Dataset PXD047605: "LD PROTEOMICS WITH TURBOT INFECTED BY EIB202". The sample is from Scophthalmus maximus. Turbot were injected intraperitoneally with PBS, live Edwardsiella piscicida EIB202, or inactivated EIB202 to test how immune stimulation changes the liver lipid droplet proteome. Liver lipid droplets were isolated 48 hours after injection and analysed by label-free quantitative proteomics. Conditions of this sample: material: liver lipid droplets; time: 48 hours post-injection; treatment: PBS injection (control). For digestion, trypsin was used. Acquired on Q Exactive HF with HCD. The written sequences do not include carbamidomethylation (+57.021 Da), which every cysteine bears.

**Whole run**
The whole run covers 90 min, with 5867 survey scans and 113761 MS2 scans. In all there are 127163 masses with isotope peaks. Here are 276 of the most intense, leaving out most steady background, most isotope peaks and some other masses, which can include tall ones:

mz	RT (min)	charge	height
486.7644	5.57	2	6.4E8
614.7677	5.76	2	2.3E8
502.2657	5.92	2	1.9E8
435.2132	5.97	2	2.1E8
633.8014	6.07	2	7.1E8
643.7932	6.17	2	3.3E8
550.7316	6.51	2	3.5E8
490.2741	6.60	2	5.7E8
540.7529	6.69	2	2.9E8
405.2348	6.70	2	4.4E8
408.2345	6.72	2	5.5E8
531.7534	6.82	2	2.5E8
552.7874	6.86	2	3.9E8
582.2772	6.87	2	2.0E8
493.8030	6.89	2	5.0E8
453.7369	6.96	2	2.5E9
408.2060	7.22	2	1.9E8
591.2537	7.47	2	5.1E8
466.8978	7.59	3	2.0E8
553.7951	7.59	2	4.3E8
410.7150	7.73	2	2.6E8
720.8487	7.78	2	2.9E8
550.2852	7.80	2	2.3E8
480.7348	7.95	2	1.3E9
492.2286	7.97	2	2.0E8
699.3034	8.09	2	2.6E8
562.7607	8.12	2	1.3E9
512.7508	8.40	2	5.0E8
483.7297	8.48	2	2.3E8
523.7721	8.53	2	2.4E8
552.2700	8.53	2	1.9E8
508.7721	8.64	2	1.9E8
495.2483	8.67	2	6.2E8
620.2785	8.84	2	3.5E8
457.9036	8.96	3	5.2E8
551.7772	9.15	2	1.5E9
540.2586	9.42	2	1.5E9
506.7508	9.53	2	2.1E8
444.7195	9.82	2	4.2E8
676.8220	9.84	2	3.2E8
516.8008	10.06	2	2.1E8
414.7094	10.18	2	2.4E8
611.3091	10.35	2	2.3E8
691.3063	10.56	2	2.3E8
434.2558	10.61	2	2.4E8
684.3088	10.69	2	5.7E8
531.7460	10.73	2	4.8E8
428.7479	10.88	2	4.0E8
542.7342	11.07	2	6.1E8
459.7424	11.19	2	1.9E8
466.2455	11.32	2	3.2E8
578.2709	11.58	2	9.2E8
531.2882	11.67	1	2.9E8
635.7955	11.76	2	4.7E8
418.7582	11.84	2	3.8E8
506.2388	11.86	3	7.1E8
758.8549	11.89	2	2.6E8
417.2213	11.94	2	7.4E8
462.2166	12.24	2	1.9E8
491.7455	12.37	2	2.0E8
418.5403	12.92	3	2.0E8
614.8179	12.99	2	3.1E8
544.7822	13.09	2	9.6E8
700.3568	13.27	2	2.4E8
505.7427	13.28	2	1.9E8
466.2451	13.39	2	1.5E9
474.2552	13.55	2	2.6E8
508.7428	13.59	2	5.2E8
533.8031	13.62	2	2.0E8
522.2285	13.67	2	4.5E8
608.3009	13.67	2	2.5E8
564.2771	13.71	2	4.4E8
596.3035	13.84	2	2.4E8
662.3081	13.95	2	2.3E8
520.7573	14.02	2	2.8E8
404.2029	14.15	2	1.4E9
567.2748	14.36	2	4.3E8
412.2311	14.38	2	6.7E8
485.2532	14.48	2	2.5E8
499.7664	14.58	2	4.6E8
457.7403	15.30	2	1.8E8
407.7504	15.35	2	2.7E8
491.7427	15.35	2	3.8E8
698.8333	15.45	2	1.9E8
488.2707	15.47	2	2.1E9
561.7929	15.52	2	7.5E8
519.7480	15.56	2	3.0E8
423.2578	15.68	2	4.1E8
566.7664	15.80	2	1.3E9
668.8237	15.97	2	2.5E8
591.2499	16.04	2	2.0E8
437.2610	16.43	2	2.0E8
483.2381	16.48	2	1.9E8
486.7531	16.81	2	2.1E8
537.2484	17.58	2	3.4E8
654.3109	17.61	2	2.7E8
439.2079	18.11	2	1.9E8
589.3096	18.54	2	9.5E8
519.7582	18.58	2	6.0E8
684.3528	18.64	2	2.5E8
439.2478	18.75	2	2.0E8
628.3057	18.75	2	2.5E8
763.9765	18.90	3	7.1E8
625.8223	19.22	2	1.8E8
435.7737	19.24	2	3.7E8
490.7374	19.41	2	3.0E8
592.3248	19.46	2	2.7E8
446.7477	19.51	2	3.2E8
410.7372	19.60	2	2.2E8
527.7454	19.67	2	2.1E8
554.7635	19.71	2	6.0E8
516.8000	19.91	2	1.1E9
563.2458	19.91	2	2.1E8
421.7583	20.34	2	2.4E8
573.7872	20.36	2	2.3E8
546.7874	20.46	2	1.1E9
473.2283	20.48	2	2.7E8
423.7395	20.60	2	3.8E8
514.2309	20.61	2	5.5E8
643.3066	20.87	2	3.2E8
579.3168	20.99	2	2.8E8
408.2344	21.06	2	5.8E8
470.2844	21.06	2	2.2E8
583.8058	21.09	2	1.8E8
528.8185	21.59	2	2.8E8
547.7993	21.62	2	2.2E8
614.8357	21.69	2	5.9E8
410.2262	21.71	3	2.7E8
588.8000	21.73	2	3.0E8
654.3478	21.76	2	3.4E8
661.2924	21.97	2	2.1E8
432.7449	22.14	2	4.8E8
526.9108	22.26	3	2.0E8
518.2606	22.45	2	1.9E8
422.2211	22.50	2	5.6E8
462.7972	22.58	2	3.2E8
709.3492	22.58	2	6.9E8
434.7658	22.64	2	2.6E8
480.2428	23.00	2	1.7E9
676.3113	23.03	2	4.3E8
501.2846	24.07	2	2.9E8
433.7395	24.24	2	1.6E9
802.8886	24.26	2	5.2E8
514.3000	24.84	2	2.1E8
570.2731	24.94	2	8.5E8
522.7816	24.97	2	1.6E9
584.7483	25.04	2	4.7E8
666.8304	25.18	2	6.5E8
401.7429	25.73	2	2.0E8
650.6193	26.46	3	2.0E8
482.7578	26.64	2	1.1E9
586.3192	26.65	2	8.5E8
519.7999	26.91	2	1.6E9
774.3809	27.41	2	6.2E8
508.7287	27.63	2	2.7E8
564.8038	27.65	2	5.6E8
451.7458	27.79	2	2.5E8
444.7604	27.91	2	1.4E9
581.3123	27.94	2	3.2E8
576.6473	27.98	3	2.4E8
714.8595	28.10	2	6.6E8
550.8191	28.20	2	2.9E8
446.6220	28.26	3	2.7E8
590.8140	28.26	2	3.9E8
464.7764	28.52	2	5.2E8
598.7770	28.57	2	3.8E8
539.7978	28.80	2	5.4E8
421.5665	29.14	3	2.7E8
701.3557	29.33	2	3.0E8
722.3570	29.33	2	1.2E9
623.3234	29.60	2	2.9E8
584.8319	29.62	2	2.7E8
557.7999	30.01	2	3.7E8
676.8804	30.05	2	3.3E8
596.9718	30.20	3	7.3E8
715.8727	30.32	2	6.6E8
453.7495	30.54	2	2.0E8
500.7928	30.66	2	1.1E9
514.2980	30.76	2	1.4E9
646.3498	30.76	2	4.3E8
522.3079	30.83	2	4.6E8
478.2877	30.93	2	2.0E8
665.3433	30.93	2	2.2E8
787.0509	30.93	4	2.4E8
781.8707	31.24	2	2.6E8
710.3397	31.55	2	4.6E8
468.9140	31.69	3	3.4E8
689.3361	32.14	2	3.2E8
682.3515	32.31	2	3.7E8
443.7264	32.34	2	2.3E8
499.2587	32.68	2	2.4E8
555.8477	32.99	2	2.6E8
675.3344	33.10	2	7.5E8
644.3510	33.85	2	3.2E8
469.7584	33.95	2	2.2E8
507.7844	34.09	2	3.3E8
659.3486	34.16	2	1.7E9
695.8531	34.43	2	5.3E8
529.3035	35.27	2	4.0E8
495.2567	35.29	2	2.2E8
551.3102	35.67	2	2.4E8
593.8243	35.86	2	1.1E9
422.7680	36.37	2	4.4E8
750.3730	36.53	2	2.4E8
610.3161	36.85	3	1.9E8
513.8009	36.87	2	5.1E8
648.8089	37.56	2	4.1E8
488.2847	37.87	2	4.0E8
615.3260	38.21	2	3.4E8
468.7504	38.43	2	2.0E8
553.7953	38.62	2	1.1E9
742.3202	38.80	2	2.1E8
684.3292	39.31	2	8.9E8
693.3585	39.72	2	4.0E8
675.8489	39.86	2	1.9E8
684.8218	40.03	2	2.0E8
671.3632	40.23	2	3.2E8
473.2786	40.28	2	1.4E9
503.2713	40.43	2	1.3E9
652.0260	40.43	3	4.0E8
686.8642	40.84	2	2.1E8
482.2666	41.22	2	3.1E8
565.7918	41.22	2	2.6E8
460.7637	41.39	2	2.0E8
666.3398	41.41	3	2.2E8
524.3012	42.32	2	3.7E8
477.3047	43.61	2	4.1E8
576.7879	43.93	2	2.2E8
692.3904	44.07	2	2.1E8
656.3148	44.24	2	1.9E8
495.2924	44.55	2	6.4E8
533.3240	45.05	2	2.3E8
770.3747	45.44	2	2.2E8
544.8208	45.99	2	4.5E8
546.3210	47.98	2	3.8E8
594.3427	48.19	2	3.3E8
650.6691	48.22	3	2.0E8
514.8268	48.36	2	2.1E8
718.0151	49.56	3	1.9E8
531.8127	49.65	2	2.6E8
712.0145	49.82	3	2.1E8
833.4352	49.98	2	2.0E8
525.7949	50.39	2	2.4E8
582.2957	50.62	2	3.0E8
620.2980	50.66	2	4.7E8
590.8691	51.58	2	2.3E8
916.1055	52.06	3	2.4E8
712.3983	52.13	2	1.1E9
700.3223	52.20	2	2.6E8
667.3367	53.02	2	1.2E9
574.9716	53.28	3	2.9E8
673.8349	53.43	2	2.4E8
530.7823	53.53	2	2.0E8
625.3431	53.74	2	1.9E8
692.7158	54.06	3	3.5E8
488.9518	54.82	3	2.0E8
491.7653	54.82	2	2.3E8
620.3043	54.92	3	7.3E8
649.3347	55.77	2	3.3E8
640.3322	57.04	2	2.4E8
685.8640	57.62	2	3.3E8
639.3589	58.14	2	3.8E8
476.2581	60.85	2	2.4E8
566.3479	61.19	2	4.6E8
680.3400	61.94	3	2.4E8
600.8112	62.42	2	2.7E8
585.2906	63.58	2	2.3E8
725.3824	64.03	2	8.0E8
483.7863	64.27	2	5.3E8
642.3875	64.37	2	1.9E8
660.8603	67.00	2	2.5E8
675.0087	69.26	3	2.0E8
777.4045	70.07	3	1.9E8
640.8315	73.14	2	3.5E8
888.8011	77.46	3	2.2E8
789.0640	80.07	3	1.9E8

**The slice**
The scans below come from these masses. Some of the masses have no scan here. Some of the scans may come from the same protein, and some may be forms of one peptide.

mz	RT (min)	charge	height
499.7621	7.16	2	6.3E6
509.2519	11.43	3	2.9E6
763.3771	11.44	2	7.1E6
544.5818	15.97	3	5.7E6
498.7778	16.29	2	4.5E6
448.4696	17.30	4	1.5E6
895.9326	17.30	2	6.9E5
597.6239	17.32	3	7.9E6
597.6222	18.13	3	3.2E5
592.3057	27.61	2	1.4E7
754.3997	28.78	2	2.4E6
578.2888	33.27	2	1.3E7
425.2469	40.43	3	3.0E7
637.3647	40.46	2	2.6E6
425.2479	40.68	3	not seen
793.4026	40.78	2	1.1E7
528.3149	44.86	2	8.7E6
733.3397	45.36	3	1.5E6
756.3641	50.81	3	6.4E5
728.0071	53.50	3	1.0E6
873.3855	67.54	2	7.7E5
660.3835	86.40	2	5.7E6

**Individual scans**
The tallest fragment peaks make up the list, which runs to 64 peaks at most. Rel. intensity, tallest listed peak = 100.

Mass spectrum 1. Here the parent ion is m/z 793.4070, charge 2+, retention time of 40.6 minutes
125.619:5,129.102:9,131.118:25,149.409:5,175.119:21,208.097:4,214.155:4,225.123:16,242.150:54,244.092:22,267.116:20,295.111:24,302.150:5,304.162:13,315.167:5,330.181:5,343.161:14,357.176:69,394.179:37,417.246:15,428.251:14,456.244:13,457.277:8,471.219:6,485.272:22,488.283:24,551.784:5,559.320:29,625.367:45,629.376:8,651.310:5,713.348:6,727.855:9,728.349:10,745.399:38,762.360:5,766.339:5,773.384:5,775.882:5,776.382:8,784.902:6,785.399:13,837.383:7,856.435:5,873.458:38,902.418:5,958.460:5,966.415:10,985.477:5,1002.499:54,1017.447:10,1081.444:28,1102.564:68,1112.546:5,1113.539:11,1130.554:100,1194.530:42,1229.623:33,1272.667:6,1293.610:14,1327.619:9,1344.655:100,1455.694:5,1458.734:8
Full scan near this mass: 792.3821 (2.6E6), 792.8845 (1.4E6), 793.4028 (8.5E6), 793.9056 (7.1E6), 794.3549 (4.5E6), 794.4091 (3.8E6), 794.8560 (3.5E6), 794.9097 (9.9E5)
Candidates, best first:
* IQDVQEQWAALER (prob. 0.90)
Assignments:
175.119,y1
214.155,a2
225.123,b2-NH3
242.150,b2
244.092,QD internal
304.162,y2
343.161,QDV internal
357.176,b3
417.246,y3
428.251,a4
456.244,b4
471.219,QDVQ internal
488.283,y4
559.320,y5
713.348,b6
727.855,y12-H2O²⁺
728.349,y12-NH3²⁺
745.399,y6
856.435,y7-NH3
873.458,y7
985.477,y8-NH3
1002.499,y8
1112.546,y9-H2O
1113.539,y9-NH3
1130.554,y9
1229.623,y10
1327.619,y11-NH3
1344.655,y11
1455.694,y12-NH3
Probably co-isolated: KGEGLPNFDNINIR, 2+, precursor 793.92. Ions: b3 315.167, b5 485.272, y5 629.376, b9 958.460, y9 1102.564, y11 1272.667, y13 1458.734

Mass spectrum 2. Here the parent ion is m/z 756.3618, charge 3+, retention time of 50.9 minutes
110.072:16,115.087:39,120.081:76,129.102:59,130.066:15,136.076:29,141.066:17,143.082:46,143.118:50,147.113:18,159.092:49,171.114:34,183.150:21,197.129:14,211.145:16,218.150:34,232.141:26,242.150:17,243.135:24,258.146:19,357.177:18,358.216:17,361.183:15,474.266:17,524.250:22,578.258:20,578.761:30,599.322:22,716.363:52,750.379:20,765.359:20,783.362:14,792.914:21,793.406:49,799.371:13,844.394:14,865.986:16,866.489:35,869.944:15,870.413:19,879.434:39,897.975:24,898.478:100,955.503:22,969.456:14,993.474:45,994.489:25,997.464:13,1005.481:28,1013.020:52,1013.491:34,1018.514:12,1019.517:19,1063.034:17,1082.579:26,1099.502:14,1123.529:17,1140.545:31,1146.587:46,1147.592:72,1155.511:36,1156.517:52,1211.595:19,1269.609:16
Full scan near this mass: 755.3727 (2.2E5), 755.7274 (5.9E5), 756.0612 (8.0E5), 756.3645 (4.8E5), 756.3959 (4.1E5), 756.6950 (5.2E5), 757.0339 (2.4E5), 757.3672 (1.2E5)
Candidates, best first:
* GLSPGPGFSGQAAFNYNQLEGR (prob. 0.90)
Assignments:
120.081,imm. F
136.076,imm. Y
143.118,a2
171.114,b2
232.141,y2
258.146,b3
361.183,y3
474.266,y4
716.363,y6
879.434,y7
993.474,y8
1005.481,y19²⁺
1123.529,y9-NH3
1140.545,y9
1211.595,y10

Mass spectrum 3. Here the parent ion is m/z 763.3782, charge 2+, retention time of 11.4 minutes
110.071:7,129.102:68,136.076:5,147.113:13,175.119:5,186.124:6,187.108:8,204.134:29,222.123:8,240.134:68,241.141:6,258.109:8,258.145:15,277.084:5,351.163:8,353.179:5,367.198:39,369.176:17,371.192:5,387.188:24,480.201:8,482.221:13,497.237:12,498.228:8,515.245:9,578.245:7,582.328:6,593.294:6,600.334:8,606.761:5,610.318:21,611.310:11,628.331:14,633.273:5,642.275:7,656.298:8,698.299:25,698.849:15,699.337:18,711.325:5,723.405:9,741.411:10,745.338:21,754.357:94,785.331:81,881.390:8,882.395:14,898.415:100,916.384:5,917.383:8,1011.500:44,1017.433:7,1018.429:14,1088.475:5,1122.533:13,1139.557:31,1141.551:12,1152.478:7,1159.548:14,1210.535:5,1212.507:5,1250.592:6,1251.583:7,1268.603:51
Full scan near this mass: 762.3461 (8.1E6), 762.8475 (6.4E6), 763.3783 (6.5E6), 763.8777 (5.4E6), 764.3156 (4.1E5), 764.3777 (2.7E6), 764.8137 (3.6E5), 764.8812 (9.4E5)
Candidates, best first:
* EKEQILSSEDYGK (prob. 0.90)
Assignments:
129.102,y1-H2O
136.076,imm. Y
147.113,y1
186.124,y2-H2O
187.108,y2-NH3
204.134,y2
240.134,b2-H2O
258.109,EQ internal
258.145,b2
353.179,EQI-H2O internal
367.198,y3
369.176,b3-H2O
371.192,EQI internal
387.188,b3
482.221,y4
497.237,b4-H2O
515.245,b4
600.334,a5
610.318,b5-H2O
628.331,b5
698.299,y6
698.849,y12²⁺
723.405,b6-H2O
741.411,b6
785.331,y7
881.390,y8-NH3
898.415,y8
1011.500,y9
1122.533,y10-NH3
1139.557,y10
1159.548,b10
1250.592,y11-H2O
1251.583,y11-NH3
1268.603,y11

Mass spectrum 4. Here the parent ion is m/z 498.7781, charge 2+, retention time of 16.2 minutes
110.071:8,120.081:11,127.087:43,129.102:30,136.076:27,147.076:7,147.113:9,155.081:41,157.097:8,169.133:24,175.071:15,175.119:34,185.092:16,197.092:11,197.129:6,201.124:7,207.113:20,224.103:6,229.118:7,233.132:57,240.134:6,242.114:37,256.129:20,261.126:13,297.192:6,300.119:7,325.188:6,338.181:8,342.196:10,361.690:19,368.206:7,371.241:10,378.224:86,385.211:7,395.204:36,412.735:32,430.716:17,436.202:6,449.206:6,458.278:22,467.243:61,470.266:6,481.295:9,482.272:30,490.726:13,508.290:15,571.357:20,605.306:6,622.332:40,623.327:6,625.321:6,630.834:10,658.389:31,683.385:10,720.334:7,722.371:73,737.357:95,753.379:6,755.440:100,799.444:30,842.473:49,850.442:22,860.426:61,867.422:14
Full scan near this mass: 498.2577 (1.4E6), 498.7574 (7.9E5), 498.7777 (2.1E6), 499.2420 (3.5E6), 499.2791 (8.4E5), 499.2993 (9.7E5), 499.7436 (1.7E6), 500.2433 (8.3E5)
Candidates, best first:
* GPSPSLSPVR (prob. 0.99)
Assignments:
127.087,a2
155.081,b2
175.119,y1
224.103,b3-H2O
242.114,b3
371.241,y3
378.224,y7²⁺
385.211,SPSL internal
412.735,y8-H2O²⁺
470.266,y9²⁺
571.357,y5
658.389,y6
755.440,y7
842.473,y8
Probably co-isolated: M[+15.9949]LDNLGYR, 2+, precursor 499.24. Ions: b2 261.126, y2 338.181, y3 395.204, y4 508.290, y5 622.332, y6 737.357, y7 850.442

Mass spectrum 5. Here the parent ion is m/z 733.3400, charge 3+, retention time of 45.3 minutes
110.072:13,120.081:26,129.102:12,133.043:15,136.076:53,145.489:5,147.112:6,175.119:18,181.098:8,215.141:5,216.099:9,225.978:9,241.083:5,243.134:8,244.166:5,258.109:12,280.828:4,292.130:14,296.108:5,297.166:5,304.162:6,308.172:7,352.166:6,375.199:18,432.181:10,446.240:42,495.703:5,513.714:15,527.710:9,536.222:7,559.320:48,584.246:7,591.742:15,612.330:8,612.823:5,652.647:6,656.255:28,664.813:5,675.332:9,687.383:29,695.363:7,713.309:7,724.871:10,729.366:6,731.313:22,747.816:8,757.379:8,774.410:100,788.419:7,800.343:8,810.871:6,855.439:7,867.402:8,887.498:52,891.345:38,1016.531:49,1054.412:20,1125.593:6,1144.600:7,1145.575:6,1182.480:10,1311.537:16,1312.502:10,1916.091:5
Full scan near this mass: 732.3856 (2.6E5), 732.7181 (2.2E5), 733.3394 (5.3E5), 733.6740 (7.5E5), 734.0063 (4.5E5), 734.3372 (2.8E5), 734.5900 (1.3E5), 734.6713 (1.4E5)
Candidates, best first:
* VAHM[+15.9949]EFCYQELSQLAAER (prob. 0.99)
Assignments:
110.072,imm. H
120.081,imm. F
133.043,imm. C(cam)
136.076,imm. Y
175.119,y1
215.141,EL-CO internal
216.099,SQ internal
243.134,EL internal
258.109,QE internal
292.130,YQ internal
304.162,y2
308.172,b3
375.199,y3
446.240,y4
527.710,b8²⁺
559.320,y5
584.246,b5
591.742,b9²⁺
656.255,b10²⁺
687.383,y6
713.309,b6-H2O
731.313,b6
747.816,b12-NH3²⁺
757.379,y7-NH3
774.410,y7
887.498,y8
891.345,b7
1016.531,y9
1054.412,b8
1144.600,y10
1182.480,b9
1311.537,b10

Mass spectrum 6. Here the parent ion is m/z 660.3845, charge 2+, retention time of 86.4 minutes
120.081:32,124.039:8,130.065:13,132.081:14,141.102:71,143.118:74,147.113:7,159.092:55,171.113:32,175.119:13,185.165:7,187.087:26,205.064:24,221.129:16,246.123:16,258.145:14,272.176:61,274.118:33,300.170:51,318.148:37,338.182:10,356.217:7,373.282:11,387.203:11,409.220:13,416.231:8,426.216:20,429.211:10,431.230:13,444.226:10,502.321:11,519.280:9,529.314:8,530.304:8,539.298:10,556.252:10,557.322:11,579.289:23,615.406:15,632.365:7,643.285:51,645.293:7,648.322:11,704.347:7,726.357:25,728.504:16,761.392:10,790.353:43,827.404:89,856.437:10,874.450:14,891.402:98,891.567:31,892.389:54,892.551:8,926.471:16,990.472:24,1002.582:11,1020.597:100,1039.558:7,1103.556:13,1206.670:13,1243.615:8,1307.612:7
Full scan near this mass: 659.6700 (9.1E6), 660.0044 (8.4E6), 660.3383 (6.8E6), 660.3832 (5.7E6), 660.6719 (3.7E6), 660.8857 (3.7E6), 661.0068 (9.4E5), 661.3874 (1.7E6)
Candidates, best first:
* LWEYLLELLK (prob. 0.99)
Assignments:
147.113,y1
159.092,imm. W
272.176,a2
300.170,b2
356.217,LLE internal
373.282,y3
429.211,b3
502.321,y4
519.280,EYLL internal
615.406,y5
728.504,y6
891.567,y7
1002.582,y8-H2O
1020.597,y8
1206.670,y9
Probably co-isolated: GLSWILGM[+15.9949]LVTFSM[+15.9949]AYR, 3+, precursor 659.67. Ions: b2 171.113, y1 175.119, b3 258.145, y2 338.182, y3 409.220, b4 444.226, y4 556.252, y5 643.285, y6 790.353, b8 874.450, y7 891.402, y8 990.472, y9 1103.556, y11 1307.612

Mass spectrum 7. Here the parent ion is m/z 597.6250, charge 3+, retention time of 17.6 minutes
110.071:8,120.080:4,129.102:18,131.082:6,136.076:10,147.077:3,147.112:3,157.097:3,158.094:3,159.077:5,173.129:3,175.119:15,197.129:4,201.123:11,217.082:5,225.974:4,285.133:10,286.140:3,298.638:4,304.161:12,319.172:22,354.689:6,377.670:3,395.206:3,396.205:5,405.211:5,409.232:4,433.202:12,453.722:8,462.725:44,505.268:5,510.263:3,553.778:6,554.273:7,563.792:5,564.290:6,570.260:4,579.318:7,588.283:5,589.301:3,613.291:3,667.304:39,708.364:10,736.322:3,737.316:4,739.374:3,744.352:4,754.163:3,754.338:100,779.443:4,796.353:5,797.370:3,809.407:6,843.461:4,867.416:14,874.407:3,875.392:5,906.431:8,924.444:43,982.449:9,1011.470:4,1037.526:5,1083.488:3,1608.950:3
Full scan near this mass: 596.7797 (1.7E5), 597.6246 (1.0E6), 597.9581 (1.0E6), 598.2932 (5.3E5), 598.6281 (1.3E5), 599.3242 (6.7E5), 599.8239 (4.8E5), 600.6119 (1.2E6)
Candidates, best first:
* KHEAIETDISAYEER (prob. 0.99)
Assignments:
110.071,imm. H
131.082,SA-CO internal
136.076,imm. Y
158.094,y1-NH3
159.077,SA internal
173.129,IS-CO internal
175.119,y1
201.123,IS internal
217.082,TD internal
298.638,y4²⁺
304.161,y2
354.689,b6²⁺
377.670,y6²⁺
395.206,b3
396.205,b7-H2O²⁺
405.211,b7²⁺
433.202,y3
453.722,b8-H2O²⁺
462.725,b8²⁺
510.263,b9-H2O²⁺
553.778,b10-H2O²⁺
554.273,b10-NH3²⁺
579.318,b5
589.301,b11-H2O²⁺
667.304,y5
708.364,b6
736.322,y6-H2O
737.316,y6-NH3
744.352,b13²⁺
754.338,y6
809.407,b7
867.416,y7
906.431,b8-H2O
924.444,b8
982.449,y8
1037.526,b9
1083.488,y9

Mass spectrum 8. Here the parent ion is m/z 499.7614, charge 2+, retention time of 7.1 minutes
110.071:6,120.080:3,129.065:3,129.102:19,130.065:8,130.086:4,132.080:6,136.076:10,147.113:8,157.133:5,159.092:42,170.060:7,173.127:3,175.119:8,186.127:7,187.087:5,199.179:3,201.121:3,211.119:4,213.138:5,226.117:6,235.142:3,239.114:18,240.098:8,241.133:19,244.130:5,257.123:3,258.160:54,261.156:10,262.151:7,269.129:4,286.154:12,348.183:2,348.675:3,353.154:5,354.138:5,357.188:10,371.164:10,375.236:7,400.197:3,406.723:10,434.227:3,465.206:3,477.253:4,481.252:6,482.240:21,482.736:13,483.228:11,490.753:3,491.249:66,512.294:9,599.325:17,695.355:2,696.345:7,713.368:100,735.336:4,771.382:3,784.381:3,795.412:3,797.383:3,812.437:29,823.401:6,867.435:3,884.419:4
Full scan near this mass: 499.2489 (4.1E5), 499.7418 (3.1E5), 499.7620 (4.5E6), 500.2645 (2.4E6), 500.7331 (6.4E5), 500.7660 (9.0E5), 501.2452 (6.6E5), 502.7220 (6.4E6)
Candidates, best first:
* WVNSHLSR (prob. 0.99)
Assignments:
110.071,imm. H
159.092,imm. W
173.127,LS-CO internal
175.119,y1
201.121,LS internal
258.160,a2
262.151,y2
286.154,b2
348.183,y6-H2O²⁺
348.675,y6-NH3²⁺
357.188,y6²⁺
375.236,y3
400.197,b3
406.723,y7²⁺
490.753,prec-H2O²⁺
491.249,prec-NH3²⁺
512.294,y4
599.325,y5
695.355,y6-H2O
696.345,y6-NH3
713.368,y6
795.412,y7-NH3
812.437,y7

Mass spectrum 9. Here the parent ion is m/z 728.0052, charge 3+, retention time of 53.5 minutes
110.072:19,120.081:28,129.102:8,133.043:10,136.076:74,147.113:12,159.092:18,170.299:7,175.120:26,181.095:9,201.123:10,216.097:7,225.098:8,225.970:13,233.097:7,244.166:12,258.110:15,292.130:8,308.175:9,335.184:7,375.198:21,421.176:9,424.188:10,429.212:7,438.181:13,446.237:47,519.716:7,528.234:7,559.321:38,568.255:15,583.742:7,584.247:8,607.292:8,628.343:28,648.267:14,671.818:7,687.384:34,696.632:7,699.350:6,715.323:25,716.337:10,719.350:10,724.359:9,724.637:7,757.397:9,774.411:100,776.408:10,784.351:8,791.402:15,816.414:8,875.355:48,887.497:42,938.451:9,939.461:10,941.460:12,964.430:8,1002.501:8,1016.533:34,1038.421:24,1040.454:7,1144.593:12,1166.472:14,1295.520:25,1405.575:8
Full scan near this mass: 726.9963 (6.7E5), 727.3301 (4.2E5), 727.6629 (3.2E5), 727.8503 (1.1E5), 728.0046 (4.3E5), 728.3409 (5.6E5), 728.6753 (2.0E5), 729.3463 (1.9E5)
Against scan 5, this peptide measures about 16.00 Da lighter. Recurring here: scan 5's y3, y4, y5, y6, y7, y8, y9 and y10. Shifted by that mass, divided by the ion's charge: that scan's b5 to 568.255, b6 to 715.323, b7 to 875.355, b8 to 1038.421, b8²⁺ to 519.716.
Candidates, best first:
* VAHMEFCYQELSQLAAER (prob. 0.99)
Assignments:
110.072,imm. H
120.081,imm. F
133.043,imm. C(cam)
136.076,imm. Y
175.120,y1
201.123,LS internal
216.097,SQ internal
258.110,QE internal
292.130,YQ internal
308.175,b3
335.184,y6-H2O²⁺
375.198,y3
421.176,YQE internal
429.212,y4-NH3
438.181,b7²⁺
446.237,y4
519.716,b8²⁺
559.321,y5
568.255,b5
583.742,b9²⁺
584.247,b9²⁺ iso1
648.267,b10²⁺
687.384,y6
715.323,b6
774.411,y7
875.355,b7
887.497,y8
1016.533,y9
1038.421,b8
1144.593,y10
1166.472,b9
1295.520,b10

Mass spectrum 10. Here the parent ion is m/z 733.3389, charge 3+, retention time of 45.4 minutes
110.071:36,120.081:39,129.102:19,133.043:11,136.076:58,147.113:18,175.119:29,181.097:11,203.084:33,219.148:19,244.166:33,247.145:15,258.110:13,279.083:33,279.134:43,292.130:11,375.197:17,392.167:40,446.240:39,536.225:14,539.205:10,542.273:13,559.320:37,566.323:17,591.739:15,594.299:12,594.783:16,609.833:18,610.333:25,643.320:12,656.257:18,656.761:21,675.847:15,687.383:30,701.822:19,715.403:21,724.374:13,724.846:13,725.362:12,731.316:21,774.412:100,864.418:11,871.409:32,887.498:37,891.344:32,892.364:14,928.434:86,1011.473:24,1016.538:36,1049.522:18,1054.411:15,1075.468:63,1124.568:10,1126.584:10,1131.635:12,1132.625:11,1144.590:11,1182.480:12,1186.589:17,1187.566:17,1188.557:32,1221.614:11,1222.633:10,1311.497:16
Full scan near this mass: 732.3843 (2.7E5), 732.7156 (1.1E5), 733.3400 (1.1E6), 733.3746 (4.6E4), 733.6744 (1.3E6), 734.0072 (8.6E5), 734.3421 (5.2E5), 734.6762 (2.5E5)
The same precursor as scan 5 and at about the same time. Shared peaks include scan 5's y3, y4, y5, y6, y7, y8, y9 and y10.
Candidates, best first:
* VAHM[+15.9949]EFCYQELSQLAAER (prob. 0.99)
Assignments:
110.071,imm. H
120.081,imm. F
133.043,imm. C(cam)
136.076,imm. Y
175.119,y1
375.197,y3
446.240,y4
559.320,y5
591.739,b9²⁺
656.257,b10²⁺
656.761,b10²⁺ iso1
687.383,y6
731.316,b6
774.412,y7
887.498,y8
891.344,b7
1016.538,y9
1054.411,b8
1126.584,y10-H2O
1144.590,y10
1182.480,b9
1311.497,b10
Probably co-isolated: M[+15.9949]MLM[+15.9949]GPMTGFYR, 2+, precursor 733.81. Ions: b2 279.083, b3 392.167, b4 539.205, y4 542.273, y5 643.320, y7 871.409, y8 928.434, y9 1075.468, y10 1188.557

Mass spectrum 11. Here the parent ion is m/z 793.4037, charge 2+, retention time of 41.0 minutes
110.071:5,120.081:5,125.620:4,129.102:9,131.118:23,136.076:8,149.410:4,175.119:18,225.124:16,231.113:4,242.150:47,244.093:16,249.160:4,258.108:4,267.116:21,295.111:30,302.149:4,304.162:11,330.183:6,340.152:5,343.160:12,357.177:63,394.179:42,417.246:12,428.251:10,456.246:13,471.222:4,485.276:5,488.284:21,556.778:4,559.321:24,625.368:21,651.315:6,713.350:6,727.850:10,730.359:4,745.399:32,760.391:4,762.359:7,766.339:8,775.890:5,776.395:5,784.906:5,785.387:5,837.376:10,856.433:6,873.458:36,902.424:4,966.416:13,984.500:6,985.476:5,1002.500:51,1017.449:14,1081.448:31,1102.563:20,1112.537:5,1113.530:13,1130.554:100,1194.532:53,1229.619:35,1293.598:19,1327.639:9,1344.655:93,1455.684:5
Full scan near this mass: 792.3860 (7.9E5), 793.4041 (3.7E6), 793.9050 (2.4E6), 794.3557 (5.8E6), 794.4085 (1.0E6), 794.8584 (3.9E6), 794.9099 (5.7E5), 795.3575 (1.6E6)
The same precursor as scan 1 and at about the same time. Recurring here: that scan's y4, y5, y6, y7, y8, y9, y10 and y11.
Candidates, best first:
* IQDVQEQWAALER (prob. 0.99)
Assignments:
175.119,y1
225.124,b2-NH3
242.150,b2
244.093,QD internal
258.108,QE internal
304.162,y2
340.152,b3-NH3
343.160,QDV internal
357.177,b3
417.246,y3
428.251,a4
456.246,b4
471.222,QDVQ internal
488.284,y4
556.778,y9-H2O²⁺
559.321,y5
713.350,b6
727.850,y12-H2O²⁺
745.399,y6
856.433,y7-NH3
873.458,y7
985.476,y8-NH3
1002.500,y8
1113.530,y9-NH3
1130.554,y9
1229.619,y10
1327.639,y11-NH3
1344.655,y11
1455.684,y12-NH3
Probably co-isolated: M[+15.9949]FVLDEADEM[+15.9949]LSR, 2+, precursor 794.35. Ions: b2 295.111, b3 394.179, y5 651.315, y6 766.339, y7 837.376, y8 966.416, y9 1081.448, y10 1194.532, y11 1293.598

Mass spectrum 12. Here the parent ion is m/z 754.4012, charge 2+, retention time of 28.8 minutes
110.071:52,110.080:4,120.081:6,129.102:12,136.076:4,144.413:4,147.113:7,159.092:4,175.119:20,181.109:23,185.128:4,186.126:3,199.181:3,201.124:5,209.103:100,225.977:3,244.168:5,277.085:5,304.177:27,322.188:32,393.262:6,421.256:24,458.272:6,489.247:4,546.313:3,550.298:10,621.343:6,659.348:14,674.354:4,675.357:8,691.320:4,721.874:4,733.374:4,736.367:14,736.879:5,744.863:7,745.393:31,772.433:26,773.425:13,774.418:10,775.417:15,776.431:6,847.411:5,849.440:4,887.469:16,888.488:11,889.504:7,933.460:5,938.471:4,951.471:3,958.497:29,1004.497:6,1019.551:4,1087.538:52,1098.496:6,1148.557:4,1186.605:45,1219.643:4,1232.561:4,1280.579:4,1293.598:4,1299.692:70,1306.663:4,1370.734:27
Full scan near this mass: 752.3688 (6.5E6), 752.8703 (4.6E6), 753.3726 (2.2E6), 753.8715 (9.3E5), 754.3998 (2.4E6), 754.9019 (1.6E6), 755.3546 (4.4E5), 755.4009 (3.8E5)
Candidates, best first:
* HALVEADIGIQADR (prob. 0.90)
Assignments:
110.071,imm. H
175.119,y1
181.109,a2
185.128,AL internal
209.103,b2
304.177,b3-H2O
322.188,b3
393.262,a4
421.256,b4
489.247,y4
550.298,b5
621.343,b6
659.348,y6
736.367,b7
745.393,prec-H2O²⁺
772.433,y7
849.440,b8
887.469,y8
958.497,y9
1019.551,b10
1087.538,y10
1186.605,y11
1299.692,y12
1370.734,y13

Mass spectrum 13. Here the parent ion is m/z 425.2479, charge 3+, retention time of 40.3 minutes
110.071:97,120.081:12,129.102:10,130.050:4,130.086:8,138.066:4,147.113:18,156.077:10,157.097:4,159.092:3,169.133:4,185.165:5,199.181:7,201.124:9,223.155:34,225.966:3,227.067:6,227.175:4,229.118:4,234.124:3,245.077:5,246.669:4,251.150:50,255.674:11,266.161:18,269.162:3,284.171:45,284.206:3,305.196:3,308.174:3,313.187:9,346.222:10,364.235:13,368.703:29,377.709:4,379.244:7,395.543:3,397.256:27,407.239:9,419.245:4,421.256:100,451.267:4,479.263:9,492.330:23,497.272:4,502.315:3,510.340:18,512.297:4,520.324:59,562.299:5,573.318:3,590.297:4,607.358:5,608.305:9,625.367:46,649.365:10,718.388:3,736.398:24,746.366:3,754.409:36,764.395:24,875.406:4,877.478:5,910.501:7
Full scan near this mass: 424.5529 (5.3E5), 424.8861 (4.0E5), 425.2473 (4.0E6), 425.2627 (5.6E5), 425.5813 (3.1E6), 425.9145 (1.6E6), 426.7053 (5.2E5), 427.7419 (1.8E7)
Candidates, best first:
* HLLGVEDLLHK (prob. 0.99)
Assignments:
110.071,imm. H
129.102,y1-H2O
130.086,y1-NH3
147.113,y1
157.097,GV internal
199.181,LL-CO internal
201.124,VE-CO internal
223.155,a2
227.067,ED-H2O internal
227.175,LL internal
229.118,VE internal
245.077,ED internal
251.150,b2
255.674,y4²⁺
266.161,y2-H2O
284.171,y2
313.187,y5²⁺
346.222,b3-H2O
364.235,b3
368.703,y6-H2O²⁺
377.709,y6²⁺
379.244,y3-H2O
397.256,y3
419.245,prec-H2O³⁺
421.256,b4
479.263,DLLH internal
492.330,y4-H2O
502.315,b5-H2O
510.340,y4
512.297,y9²⁺
520.324,b5
607.358,y5-H2O
625.367,y5
649.365,b6
736.398,y6-H2O
754.409,y6
764.395,b7
877.478,b8
910.501,y8

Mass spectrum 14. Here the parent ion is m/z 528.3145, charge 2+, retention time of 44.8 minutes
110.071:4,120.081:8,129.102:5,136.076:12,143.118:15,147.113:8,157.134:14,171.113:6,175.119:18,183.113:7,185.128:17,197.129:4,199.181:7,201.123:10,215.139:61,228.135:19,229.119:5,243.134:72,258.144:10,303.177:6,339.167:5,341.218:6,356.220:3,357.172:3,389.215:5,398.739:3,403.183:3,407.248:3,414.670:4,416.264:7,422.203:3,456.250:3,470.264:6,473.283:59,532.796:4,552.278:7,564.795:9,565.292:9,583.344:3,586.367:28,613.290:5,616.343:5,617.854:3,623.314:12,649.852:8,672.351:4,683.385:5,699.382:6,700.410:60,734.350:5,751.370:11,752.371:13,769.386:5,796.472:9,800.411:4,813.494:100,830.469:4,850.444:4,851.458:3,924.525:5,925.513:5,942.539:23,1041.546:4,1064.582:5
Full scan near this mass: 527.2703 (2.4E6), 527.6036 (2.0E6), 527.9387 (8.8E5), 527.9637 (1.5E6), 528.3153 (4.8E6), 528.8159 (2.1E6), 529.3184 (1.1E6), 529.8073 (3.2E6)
Candidates, best first:
* LELNLGLQR (prob. 0.99)
Assignments:
143.118,LG-CO internal
171.113,LG internal
175.119,y1
215.139,a2
228.135,LN internal
243.134,b2
303.177,y2
341.218,LNL internal
356.220,b3
398.739,y7-NH3²⁺
407.248,y7²⁺
416.264,y3
470.264,b4
473.283,y4
583.344,b5
586.367,y5
683.385,y6-NH3
700.410,y6
796.472,y7-NH3
813.494,y7
924.525,y8-H2O
925.513,y8-NH3
942.539,y8
Probably co-isolated: EVSSVEVVQAYVDR, 3+, precursor 527.27. Ions: b2 229.119, y3 389.215, b4 403.183, y4 552.278, y5 623.314, y6 751.370, y7 850.444

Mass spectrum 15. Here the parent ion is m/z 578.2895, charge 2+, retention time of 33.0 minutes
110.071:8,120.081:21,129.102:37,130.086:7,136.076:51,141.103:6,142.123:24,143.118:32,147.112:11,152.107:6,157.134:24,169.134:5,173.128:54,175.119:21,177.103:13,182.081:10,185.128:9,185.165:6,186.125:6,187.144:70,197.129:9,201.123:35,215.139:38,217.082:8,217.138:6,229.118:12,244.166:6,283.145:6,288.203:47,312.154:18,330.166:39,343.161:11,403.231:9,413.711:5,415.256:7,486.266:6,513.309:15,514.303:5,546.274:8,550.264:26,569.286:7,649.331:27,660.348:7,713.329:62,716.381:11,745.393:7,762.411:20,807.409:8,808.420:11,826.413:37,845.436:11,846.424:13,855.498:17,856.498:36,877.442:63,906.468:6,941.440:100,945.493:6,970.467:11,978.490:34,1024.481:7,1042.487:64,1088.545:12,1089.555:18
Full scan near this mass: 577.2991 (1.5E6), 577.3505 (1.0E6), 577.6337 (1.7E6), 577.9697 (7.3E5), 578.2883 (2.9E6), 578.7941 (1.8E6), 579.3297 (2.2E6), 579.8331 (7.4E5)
Candidates, best first:
* ITDLYM[+15.9949]DLR (prob. 0.99)
Assignments:
136.076,imm. Y
175.119,y1
187.144,a2
197.129,b2-H2O
201.123,DL-CO internal
215.139,b2
217.082,TD internal
229.118,DL internal
288.203,y2
312.154,b3-H2O
330.166,b3
403.231,y3
413.711,y6²⁺
486.266,y4-CH4SO
550.264,y4
569.286,prec-H2O²⁺
649.331,y5-CH4SO
713.329,y5
762.411,y6-CH4SO
826.413,y6
877.442,y7-CH4SO
941.440,y7
978.490,y8-CH4SO
1024.481,y8-H2O
1042.487,y8

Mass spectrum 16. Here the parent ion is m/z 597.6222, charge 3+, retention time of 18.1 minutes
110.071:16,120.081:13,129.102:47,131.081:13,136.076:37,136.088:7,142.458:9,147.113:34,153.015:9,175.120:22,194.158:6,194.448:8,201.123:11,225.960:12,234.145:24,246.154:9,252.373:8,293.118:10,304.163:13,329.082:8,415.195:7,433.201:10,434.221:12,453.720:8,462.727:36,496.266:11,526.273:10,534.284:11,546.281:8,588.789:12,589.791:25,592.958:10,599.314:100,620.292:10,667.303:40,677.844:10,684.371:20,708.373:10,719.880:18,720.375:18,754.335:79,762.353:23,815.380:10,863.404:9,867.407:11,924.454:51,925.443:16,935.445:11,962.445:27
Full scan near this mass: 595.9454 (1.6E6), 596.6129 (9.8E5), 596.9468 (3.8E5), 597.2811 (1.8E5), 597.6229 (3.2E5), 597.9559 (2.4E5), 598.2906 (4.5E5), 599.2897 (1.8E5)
Same precursor as scan 7 and at about the same time. The peaks in common include that scan's b8, b8²⁺, y1, y2, y3, y5, y6 and y7.
Candidates, best first:
* KHEAIETDISAYEER (prob. 0.99)
Assignments:
110.071,imm. H
136.076,imm. Y
175.120,y1
201.123,IS internal
304.163,y2
415.195,y3-H2O
433.201,y3
434.221,y7²⁺
453.720,b8-H2O²⁺
462.727,b8²⁺
589.791,b11-NH3²⁺
667.303,y5
708.373,b6
754.335,y6
867.407,y7
924.454,b8

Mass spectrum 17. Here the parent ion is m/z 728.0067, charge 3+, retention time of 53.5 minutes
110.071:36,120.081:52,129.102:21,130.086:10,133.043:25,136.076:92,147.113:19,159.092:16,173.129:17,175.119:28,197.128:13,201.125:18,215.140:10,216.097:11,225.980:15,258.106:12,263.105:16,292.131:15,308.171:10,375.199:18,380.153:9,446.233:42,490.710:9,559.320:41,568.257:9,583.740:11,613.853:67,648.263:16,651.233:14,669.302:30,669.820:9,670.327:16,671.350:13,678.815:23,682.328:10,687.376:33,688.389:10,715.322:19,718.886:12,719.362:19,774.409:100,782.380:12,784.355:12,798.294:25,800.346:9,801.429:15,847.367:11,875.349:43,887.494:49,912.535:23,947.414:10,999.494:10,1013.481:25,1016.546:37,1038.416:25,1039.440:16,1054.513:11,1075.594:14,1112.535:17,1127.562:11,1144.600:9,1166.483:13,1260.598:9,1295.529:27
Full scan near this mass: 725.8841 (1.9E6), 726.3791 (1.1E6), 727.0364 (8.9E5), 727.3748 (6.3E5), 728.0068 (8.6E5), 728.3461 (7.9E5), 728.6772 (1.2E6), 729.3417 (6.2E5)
Same precursor as scan 9 and at about the same time. Recurring here: scan 9's y3, y4, y5, y6, y7, y8, y9 and y10.
Candidates, best first:
* VAHMEFCYQELSQLAAER (prob. 0.99)
Assignments:
110.071,imm. H
120.081,imm. F
133.043,imm. C(cam)
136.076,imm. Y
173.129,LS-CO internal
175.119,y1
201.125,LS internal
216.097,SQ internal
258.106,QE internal
292.131,YQ internal
308.171,b3
375.199,y3
446.233,y4
559.320,y5
568.257,b5
583.740,b9²⁺
648.263,b10²⁺
687.376,y6
715.322,b6
774.409,y7
875.349,b7
887.494,y8
1016.546,y9
1038.416,b8
1127.562,y10-NH3
1144.600,y10
1166.483,b9
1295.529,b10

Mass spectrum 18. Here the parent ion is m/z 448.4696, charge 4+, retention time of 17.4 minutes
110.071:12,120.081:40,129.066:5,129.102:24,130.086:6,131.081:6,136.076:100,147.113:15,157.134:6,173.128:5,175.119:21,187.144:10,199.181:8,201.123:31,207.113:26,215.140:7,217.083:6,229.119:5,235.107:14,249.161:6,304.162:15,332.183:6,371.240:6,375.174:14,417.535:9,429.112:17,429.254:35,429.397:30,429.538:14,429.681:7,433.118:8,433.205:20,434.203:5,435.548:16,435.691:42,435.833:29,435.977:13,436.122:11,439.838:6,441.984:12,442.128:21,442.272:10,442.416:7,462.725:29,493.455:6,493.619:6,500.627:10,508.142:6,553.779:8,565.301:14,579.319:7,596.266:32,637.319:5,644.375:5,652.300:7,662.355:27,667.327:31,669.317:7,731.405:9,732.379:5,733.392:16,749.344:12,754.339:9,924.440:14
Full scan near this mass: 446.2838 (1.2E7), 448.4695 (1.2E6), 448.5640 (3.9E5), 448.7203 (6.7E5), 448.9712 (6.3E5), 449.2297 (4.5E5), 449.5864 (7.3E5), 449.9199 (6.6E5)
The same neutral mass as scan 7, in a different charge state and at about the same time. Recurring here: scan 7's b5, b8, b8²⁺, y1, y2, y3 and y6.
Candidates, best first:
* KHEAIETDISAYEER (prob. 0.99)
Assignments:
110.071,imm. H
136.076,imm. Y
175.119,y1
304.162,y2
433.205,y3
462.725,b8²⁺
553.779,b10-H2O²⁺
579.319,b5
596.266,y4
754.339,y6
924.440,b8

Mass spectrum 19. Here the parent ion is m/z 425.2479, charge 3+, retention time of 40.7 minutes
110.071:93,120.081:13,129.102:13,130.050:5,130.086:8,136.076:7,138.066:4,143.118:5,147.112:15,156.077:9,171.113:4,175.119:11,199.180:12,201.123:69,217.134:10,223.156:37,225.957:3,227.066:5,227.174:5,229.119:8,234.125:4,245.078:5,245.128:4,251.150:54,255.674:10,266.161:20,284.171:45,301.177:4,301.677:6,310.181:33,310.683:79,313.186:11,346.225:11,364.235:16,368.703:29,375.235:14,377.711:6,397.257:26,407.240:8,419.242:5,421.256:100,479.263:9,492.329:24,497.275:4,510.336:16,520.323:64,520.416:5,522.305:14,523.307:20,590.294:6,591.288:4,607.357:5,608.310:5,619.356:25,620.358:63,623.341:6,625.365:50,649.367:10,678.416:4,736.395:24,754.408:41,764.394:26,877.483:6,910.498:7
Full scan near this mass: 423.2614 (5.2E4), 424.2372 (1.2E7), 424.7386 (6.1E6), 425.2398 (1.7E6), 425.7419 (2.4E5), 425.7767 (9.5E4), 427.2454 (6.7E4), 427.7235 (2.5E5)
Same precursor as scan 13 and at about the same time. Recurring here: that scan's y3, y4, y4²⁺, y5, y5²⁺, y6, y6²⁺ and y8.
Candidates, best first:
* HLLGVEDLLHK (prob. 0.99)
Assignments:
110.071,imm. H
129.102,y1-H2O
130.086,y1-NH3
143.118,LG-CO internal
147.112,y1
171.113,LG internal
199.180,LL-CO internal
201.123,VE-CO internal
223.156,a2
227.066,ED-H2O internal
227.174,LL internal
229.119,VE internal
245.078,ED internal
251.150,b2
255.674,y4²⁺
266.161,y2-H2O
284.171,y2
313.186,y5²⁺
346.225,b3-H2O
364.235,b3
368.703,y6-H2O²⁺
377.711,y6²⁺
397.257,y3
419.242,prec-H2O³⁺
421.256,b4
479.263,DLLH internal
492.329,y4-H2O
510.336,y4
520.323,b5
607.357,y5-H2O
625.365,y5
649.367,b6
736.395,y6-H2O
754.408,y6
764.394,b7
877.483,b8
910.498,y8

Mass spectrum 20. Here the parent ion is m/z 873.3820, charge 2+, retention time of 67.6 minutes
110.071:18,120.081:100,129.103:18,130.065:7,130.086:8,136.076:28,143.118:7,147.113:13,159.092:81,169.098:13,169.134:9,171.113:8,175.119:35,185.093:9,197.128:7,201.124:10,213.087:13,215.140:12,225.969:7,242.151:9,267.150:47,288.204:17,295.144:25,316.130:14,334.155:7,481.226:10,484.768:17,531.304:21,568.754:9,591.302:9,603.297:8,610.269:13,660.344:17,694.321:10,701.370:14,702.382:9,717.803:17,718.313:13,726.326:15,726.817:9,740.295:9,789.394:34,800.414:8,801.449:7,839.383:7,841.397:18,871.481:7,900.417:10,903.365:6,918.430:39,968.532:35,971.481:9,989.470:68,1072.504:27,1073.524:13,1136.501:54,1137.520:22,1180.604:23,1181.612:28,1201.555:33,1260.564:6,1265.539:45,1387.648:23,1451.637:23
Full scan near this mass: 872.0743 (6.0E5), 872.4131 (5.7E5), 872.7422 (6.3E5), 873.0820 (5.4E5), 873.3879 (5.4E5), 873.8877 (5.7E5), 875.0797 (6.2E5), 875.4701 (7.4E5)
Candidates, best first:
* FFWEM[+15.9949]AEEEGWIR (prob. 0.99)
Assignments:
120.081,imm. F
159.092,imm. W
175.119,y1
267.150,a2
288.204,y2
295.144,b2
316.130,WE internal
334.155,FW internal
481.226,b3
531.304,y4
568.754,y9²⁺
610.269,b4
660.344,y5
694.321,y11-CH4SO²⁺
717.803,y11-NH3²⁺
726.326,y11²⁺
789.394,y6
900.417,y7-H2O
918.430,y7
989.470,y8
1072.504,y9-CH4SO
1136.501,y9
1201.555,y10-CH4SO
1265.539,y10
1451.637,y11

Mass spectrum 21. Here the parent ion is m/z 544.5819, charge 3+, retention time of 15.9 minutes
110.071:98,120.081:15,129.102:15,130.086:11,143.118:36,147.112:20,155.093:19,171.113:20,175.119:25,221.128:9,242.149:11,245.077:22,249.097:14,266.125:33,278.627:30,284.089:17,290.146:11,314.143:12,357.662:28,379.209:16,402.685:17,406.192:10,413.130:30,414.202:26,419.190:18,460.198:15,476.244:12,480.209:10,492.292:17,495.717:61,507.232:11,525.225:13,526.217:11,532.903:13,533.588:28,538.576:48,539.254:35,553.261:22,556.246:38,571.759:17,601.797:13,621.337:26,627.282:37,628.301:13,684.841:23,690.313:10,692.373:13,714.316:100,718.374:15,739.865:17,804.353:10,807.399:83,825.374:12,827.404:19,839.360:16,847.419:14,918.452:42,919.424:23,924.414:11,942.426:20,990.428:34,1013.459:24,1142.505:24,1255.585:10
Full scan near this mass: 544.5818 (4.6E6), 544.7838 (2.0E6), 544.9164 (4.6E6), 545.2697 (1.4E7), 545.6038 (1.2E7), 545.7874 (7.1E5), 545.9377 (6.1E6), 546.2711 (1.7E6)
Candidates, best first:
* QGDELVADNHFGSDK (prob. 0.99)
Assignments:
110.071,imm. H
120.081,imm. F
129.102,y1-H2O
130.086,y1-NH3
147.112,y1
284.089,b3-NH3
402.685,y7²⁺
406.192,y4
413.130,b4-NH3
460.198,y8²⁺
495.717,y9²⁺
525.225,b5-H2O
526.217,b5-NH3
538.576,prec-H2O³⁺
553.261,y5
601.797,y11²⁺
690.313,y6
990.428,y9
Probably co-isolated: HQLLEADISAHEDR, 3+, precursor 545.27. Ions: y1 175.119, b2 266.125, y2 290.146, b3 379.209, y3 419.190, b4 492.292, y4 556.246, b5 621.337, y5 627.282, b6 692.373, y6 714.316, b7 807.399, y7 827.404, y8 942.426, y9 1013.459, y10 1142.505, y11 1255.585

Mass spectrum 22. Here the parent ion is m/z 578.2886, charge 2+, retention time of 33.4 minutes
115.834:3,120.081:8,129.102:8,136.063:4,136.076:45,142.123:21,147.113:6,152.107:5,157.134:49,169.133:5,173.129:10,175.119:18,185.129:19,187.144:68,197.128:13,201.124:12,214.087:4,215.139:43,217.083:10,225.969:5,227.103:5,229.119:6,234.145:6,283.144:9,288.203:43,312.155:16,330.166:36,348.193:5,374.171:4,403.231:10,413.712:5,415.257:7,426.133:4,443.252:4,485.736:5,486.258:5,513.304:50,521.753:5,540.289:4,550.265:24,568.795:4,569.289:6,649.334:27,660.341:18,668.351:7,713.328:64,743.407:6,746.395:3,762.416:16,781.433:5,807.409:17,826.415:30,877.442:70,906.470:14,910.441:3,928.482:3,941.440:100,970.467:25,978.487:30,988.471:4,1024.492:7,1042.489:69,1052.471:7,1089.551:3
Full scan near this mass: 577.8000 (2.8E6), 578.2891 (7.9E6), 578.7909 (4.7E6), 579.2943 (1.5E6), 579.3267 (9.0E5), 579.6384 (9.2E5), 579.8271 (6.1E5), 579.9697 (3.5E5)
The same precursor as scan 15 and at about the same time. Shared peaks include scan 15's y2, y3, y4, y5, y6, y6²⁺, y7 and y8.
Candidates, best first:
* ITDLYM[+15.9949]DLR (prob. 0.99)
Assignments:
136.076,imm. Y
175.119,y1
187.144,a2
197.128,b2-H2O
201.124,DL-CO internal
215.139,b2
217.083,TD internal
229.119,DL internal
288.203,y2
312.155,b3-H2O
330.166,b3
403.231,y3
413.712,y6²⁺
415.257,a4
426.133,YM[+15.9949]D internal
443.252,b4
521.753,y8²⁺
550.265,y4
569.289,prec-H2O²⁺
649.334,y5-CH4SO
713.328,y5
762.416,y6-CH4SO
826.415,y6
877.442,y7-CH4SO
941.440,y7
978.487,y8-CH4SO
1042.489,y8

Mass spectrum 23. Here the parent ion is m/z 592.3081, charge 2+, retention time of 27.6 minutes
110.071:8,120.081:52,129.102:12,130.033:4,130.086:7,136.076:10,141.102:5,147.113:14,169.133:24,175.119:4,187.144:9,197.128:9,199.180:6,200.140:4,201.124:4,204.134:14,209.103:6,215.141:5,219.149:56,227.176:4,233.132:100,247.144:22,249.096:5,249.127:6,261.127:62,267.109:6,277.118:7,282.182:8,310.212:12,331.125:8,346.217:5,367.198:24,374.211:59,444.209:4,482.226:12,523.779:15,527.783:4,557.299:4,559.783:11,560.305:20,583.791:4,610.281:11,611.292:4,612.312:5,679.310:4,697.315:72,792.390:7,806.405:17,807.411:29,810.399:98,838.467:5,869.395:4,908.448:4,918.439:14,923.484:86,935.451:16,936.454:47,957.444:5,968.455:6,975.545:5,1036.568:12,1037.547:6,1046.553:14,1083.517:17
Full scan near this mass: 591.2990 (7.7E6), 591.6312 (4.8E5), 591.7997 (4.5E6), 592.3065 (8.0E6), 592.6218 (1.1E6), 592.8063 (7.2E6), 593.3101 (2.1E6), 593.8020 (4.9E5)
Candidates, best first:
* M[+15.9949]LLLSQDYGK (prob. 0.99)
Assignments:
129.102,y1-H2O
130.086,y1-NH3
136.076,imm. Y
147.113,y1
197.128,b2-CH4SO
199.180,LL-CO internal
201.124,LS internal
204.134,y2
227.176,LL internal
233.132,a2
261.127,b2
310.212,b3-CH4SO
331.125,SQD internal
346.217,a3
367.198,y3
374.211,b3
444.209,LSQD internal
482.226,y4
560.305,prec-CH4SO²⁺
583.791,prec-NH3²⁺
610.281,y5
679.310,y6-H2O
697.315,y6
792.390,y7-H2O
810.399,y7
923.484,y8
1036.568,y9

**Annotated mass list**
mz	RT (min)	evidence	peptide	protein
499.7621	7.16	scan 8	WVNSHLSR	SPTBN1
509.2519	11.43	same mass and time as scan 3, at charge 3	EKEQILSSEDYGK	SPTBN1
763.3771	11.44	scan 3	EKEQILSSEDYGK	SPTBN1
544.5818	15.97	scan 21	QGDELVADNHFGSDK	SPTBN1
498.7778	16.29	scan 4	GPSPSLSPVR	SPTBN1
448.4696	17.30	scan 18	KHEAIETDISAYEER	SPTBN1
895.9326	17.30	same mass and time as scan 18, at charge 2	KHEAIETDISAYEER	SPTBN1
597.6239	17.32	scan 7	KHEAIETDISAYEER	SPTBN1
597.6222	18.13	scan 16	KHEAIETDISAYEER	SPTBN1
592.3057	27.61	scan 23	M[+15.9949]LLLSQDYGK	SPTBN1
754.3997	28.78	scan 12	HALVEADIGIQADR	SPTBN1
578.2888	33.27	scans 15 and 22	ITDLYM[+15.9949]DLR	SPTBN1
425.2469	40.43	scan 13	HLLGVEDLLHK	SPTBN1
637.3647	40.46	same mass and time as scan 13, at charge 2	HLLGVEDLLHK	SPTBN1
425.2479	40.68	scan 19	HLLGVEDLLHK	SPTBN1
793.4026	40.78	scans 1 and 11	IQDVQEQWAALER	SPTBN1
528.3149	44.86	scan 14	LELNLGLQR	SPTBN1
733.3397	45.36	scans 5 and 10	VAHM[+15.9949]EFCYQELSQLAAER	SPTBN1
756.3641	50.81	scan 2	GLSPGPGFSGQAAFNYNQLEGR	SPTBN1
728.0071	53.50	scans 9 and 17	VAHMEFCYQELSQLAAER	SPTBN1
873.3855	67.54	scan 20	FFWEM[+15.9949]AEEEGWIR	SPTBN1
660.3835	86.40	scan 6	LWEYLLELLK	SPTBN1

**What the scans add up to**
- Scans 1, 2, 3, 4, 5, 6, 7, 8, 9, 10, 11, 12, 13, 14, 15, 16, 17, 18, 19, 20, 21, 22 and 23: 15 peptides of Spectrin beta chain (SPTBN1, A0A8D3CHJ4). These scans cover residues 47-78, 97-104, 109-117, 497-511, 543-552, 558-566, 583-617, 647-664, 677-702, 734-748 and 753-765 of its 2381 residues.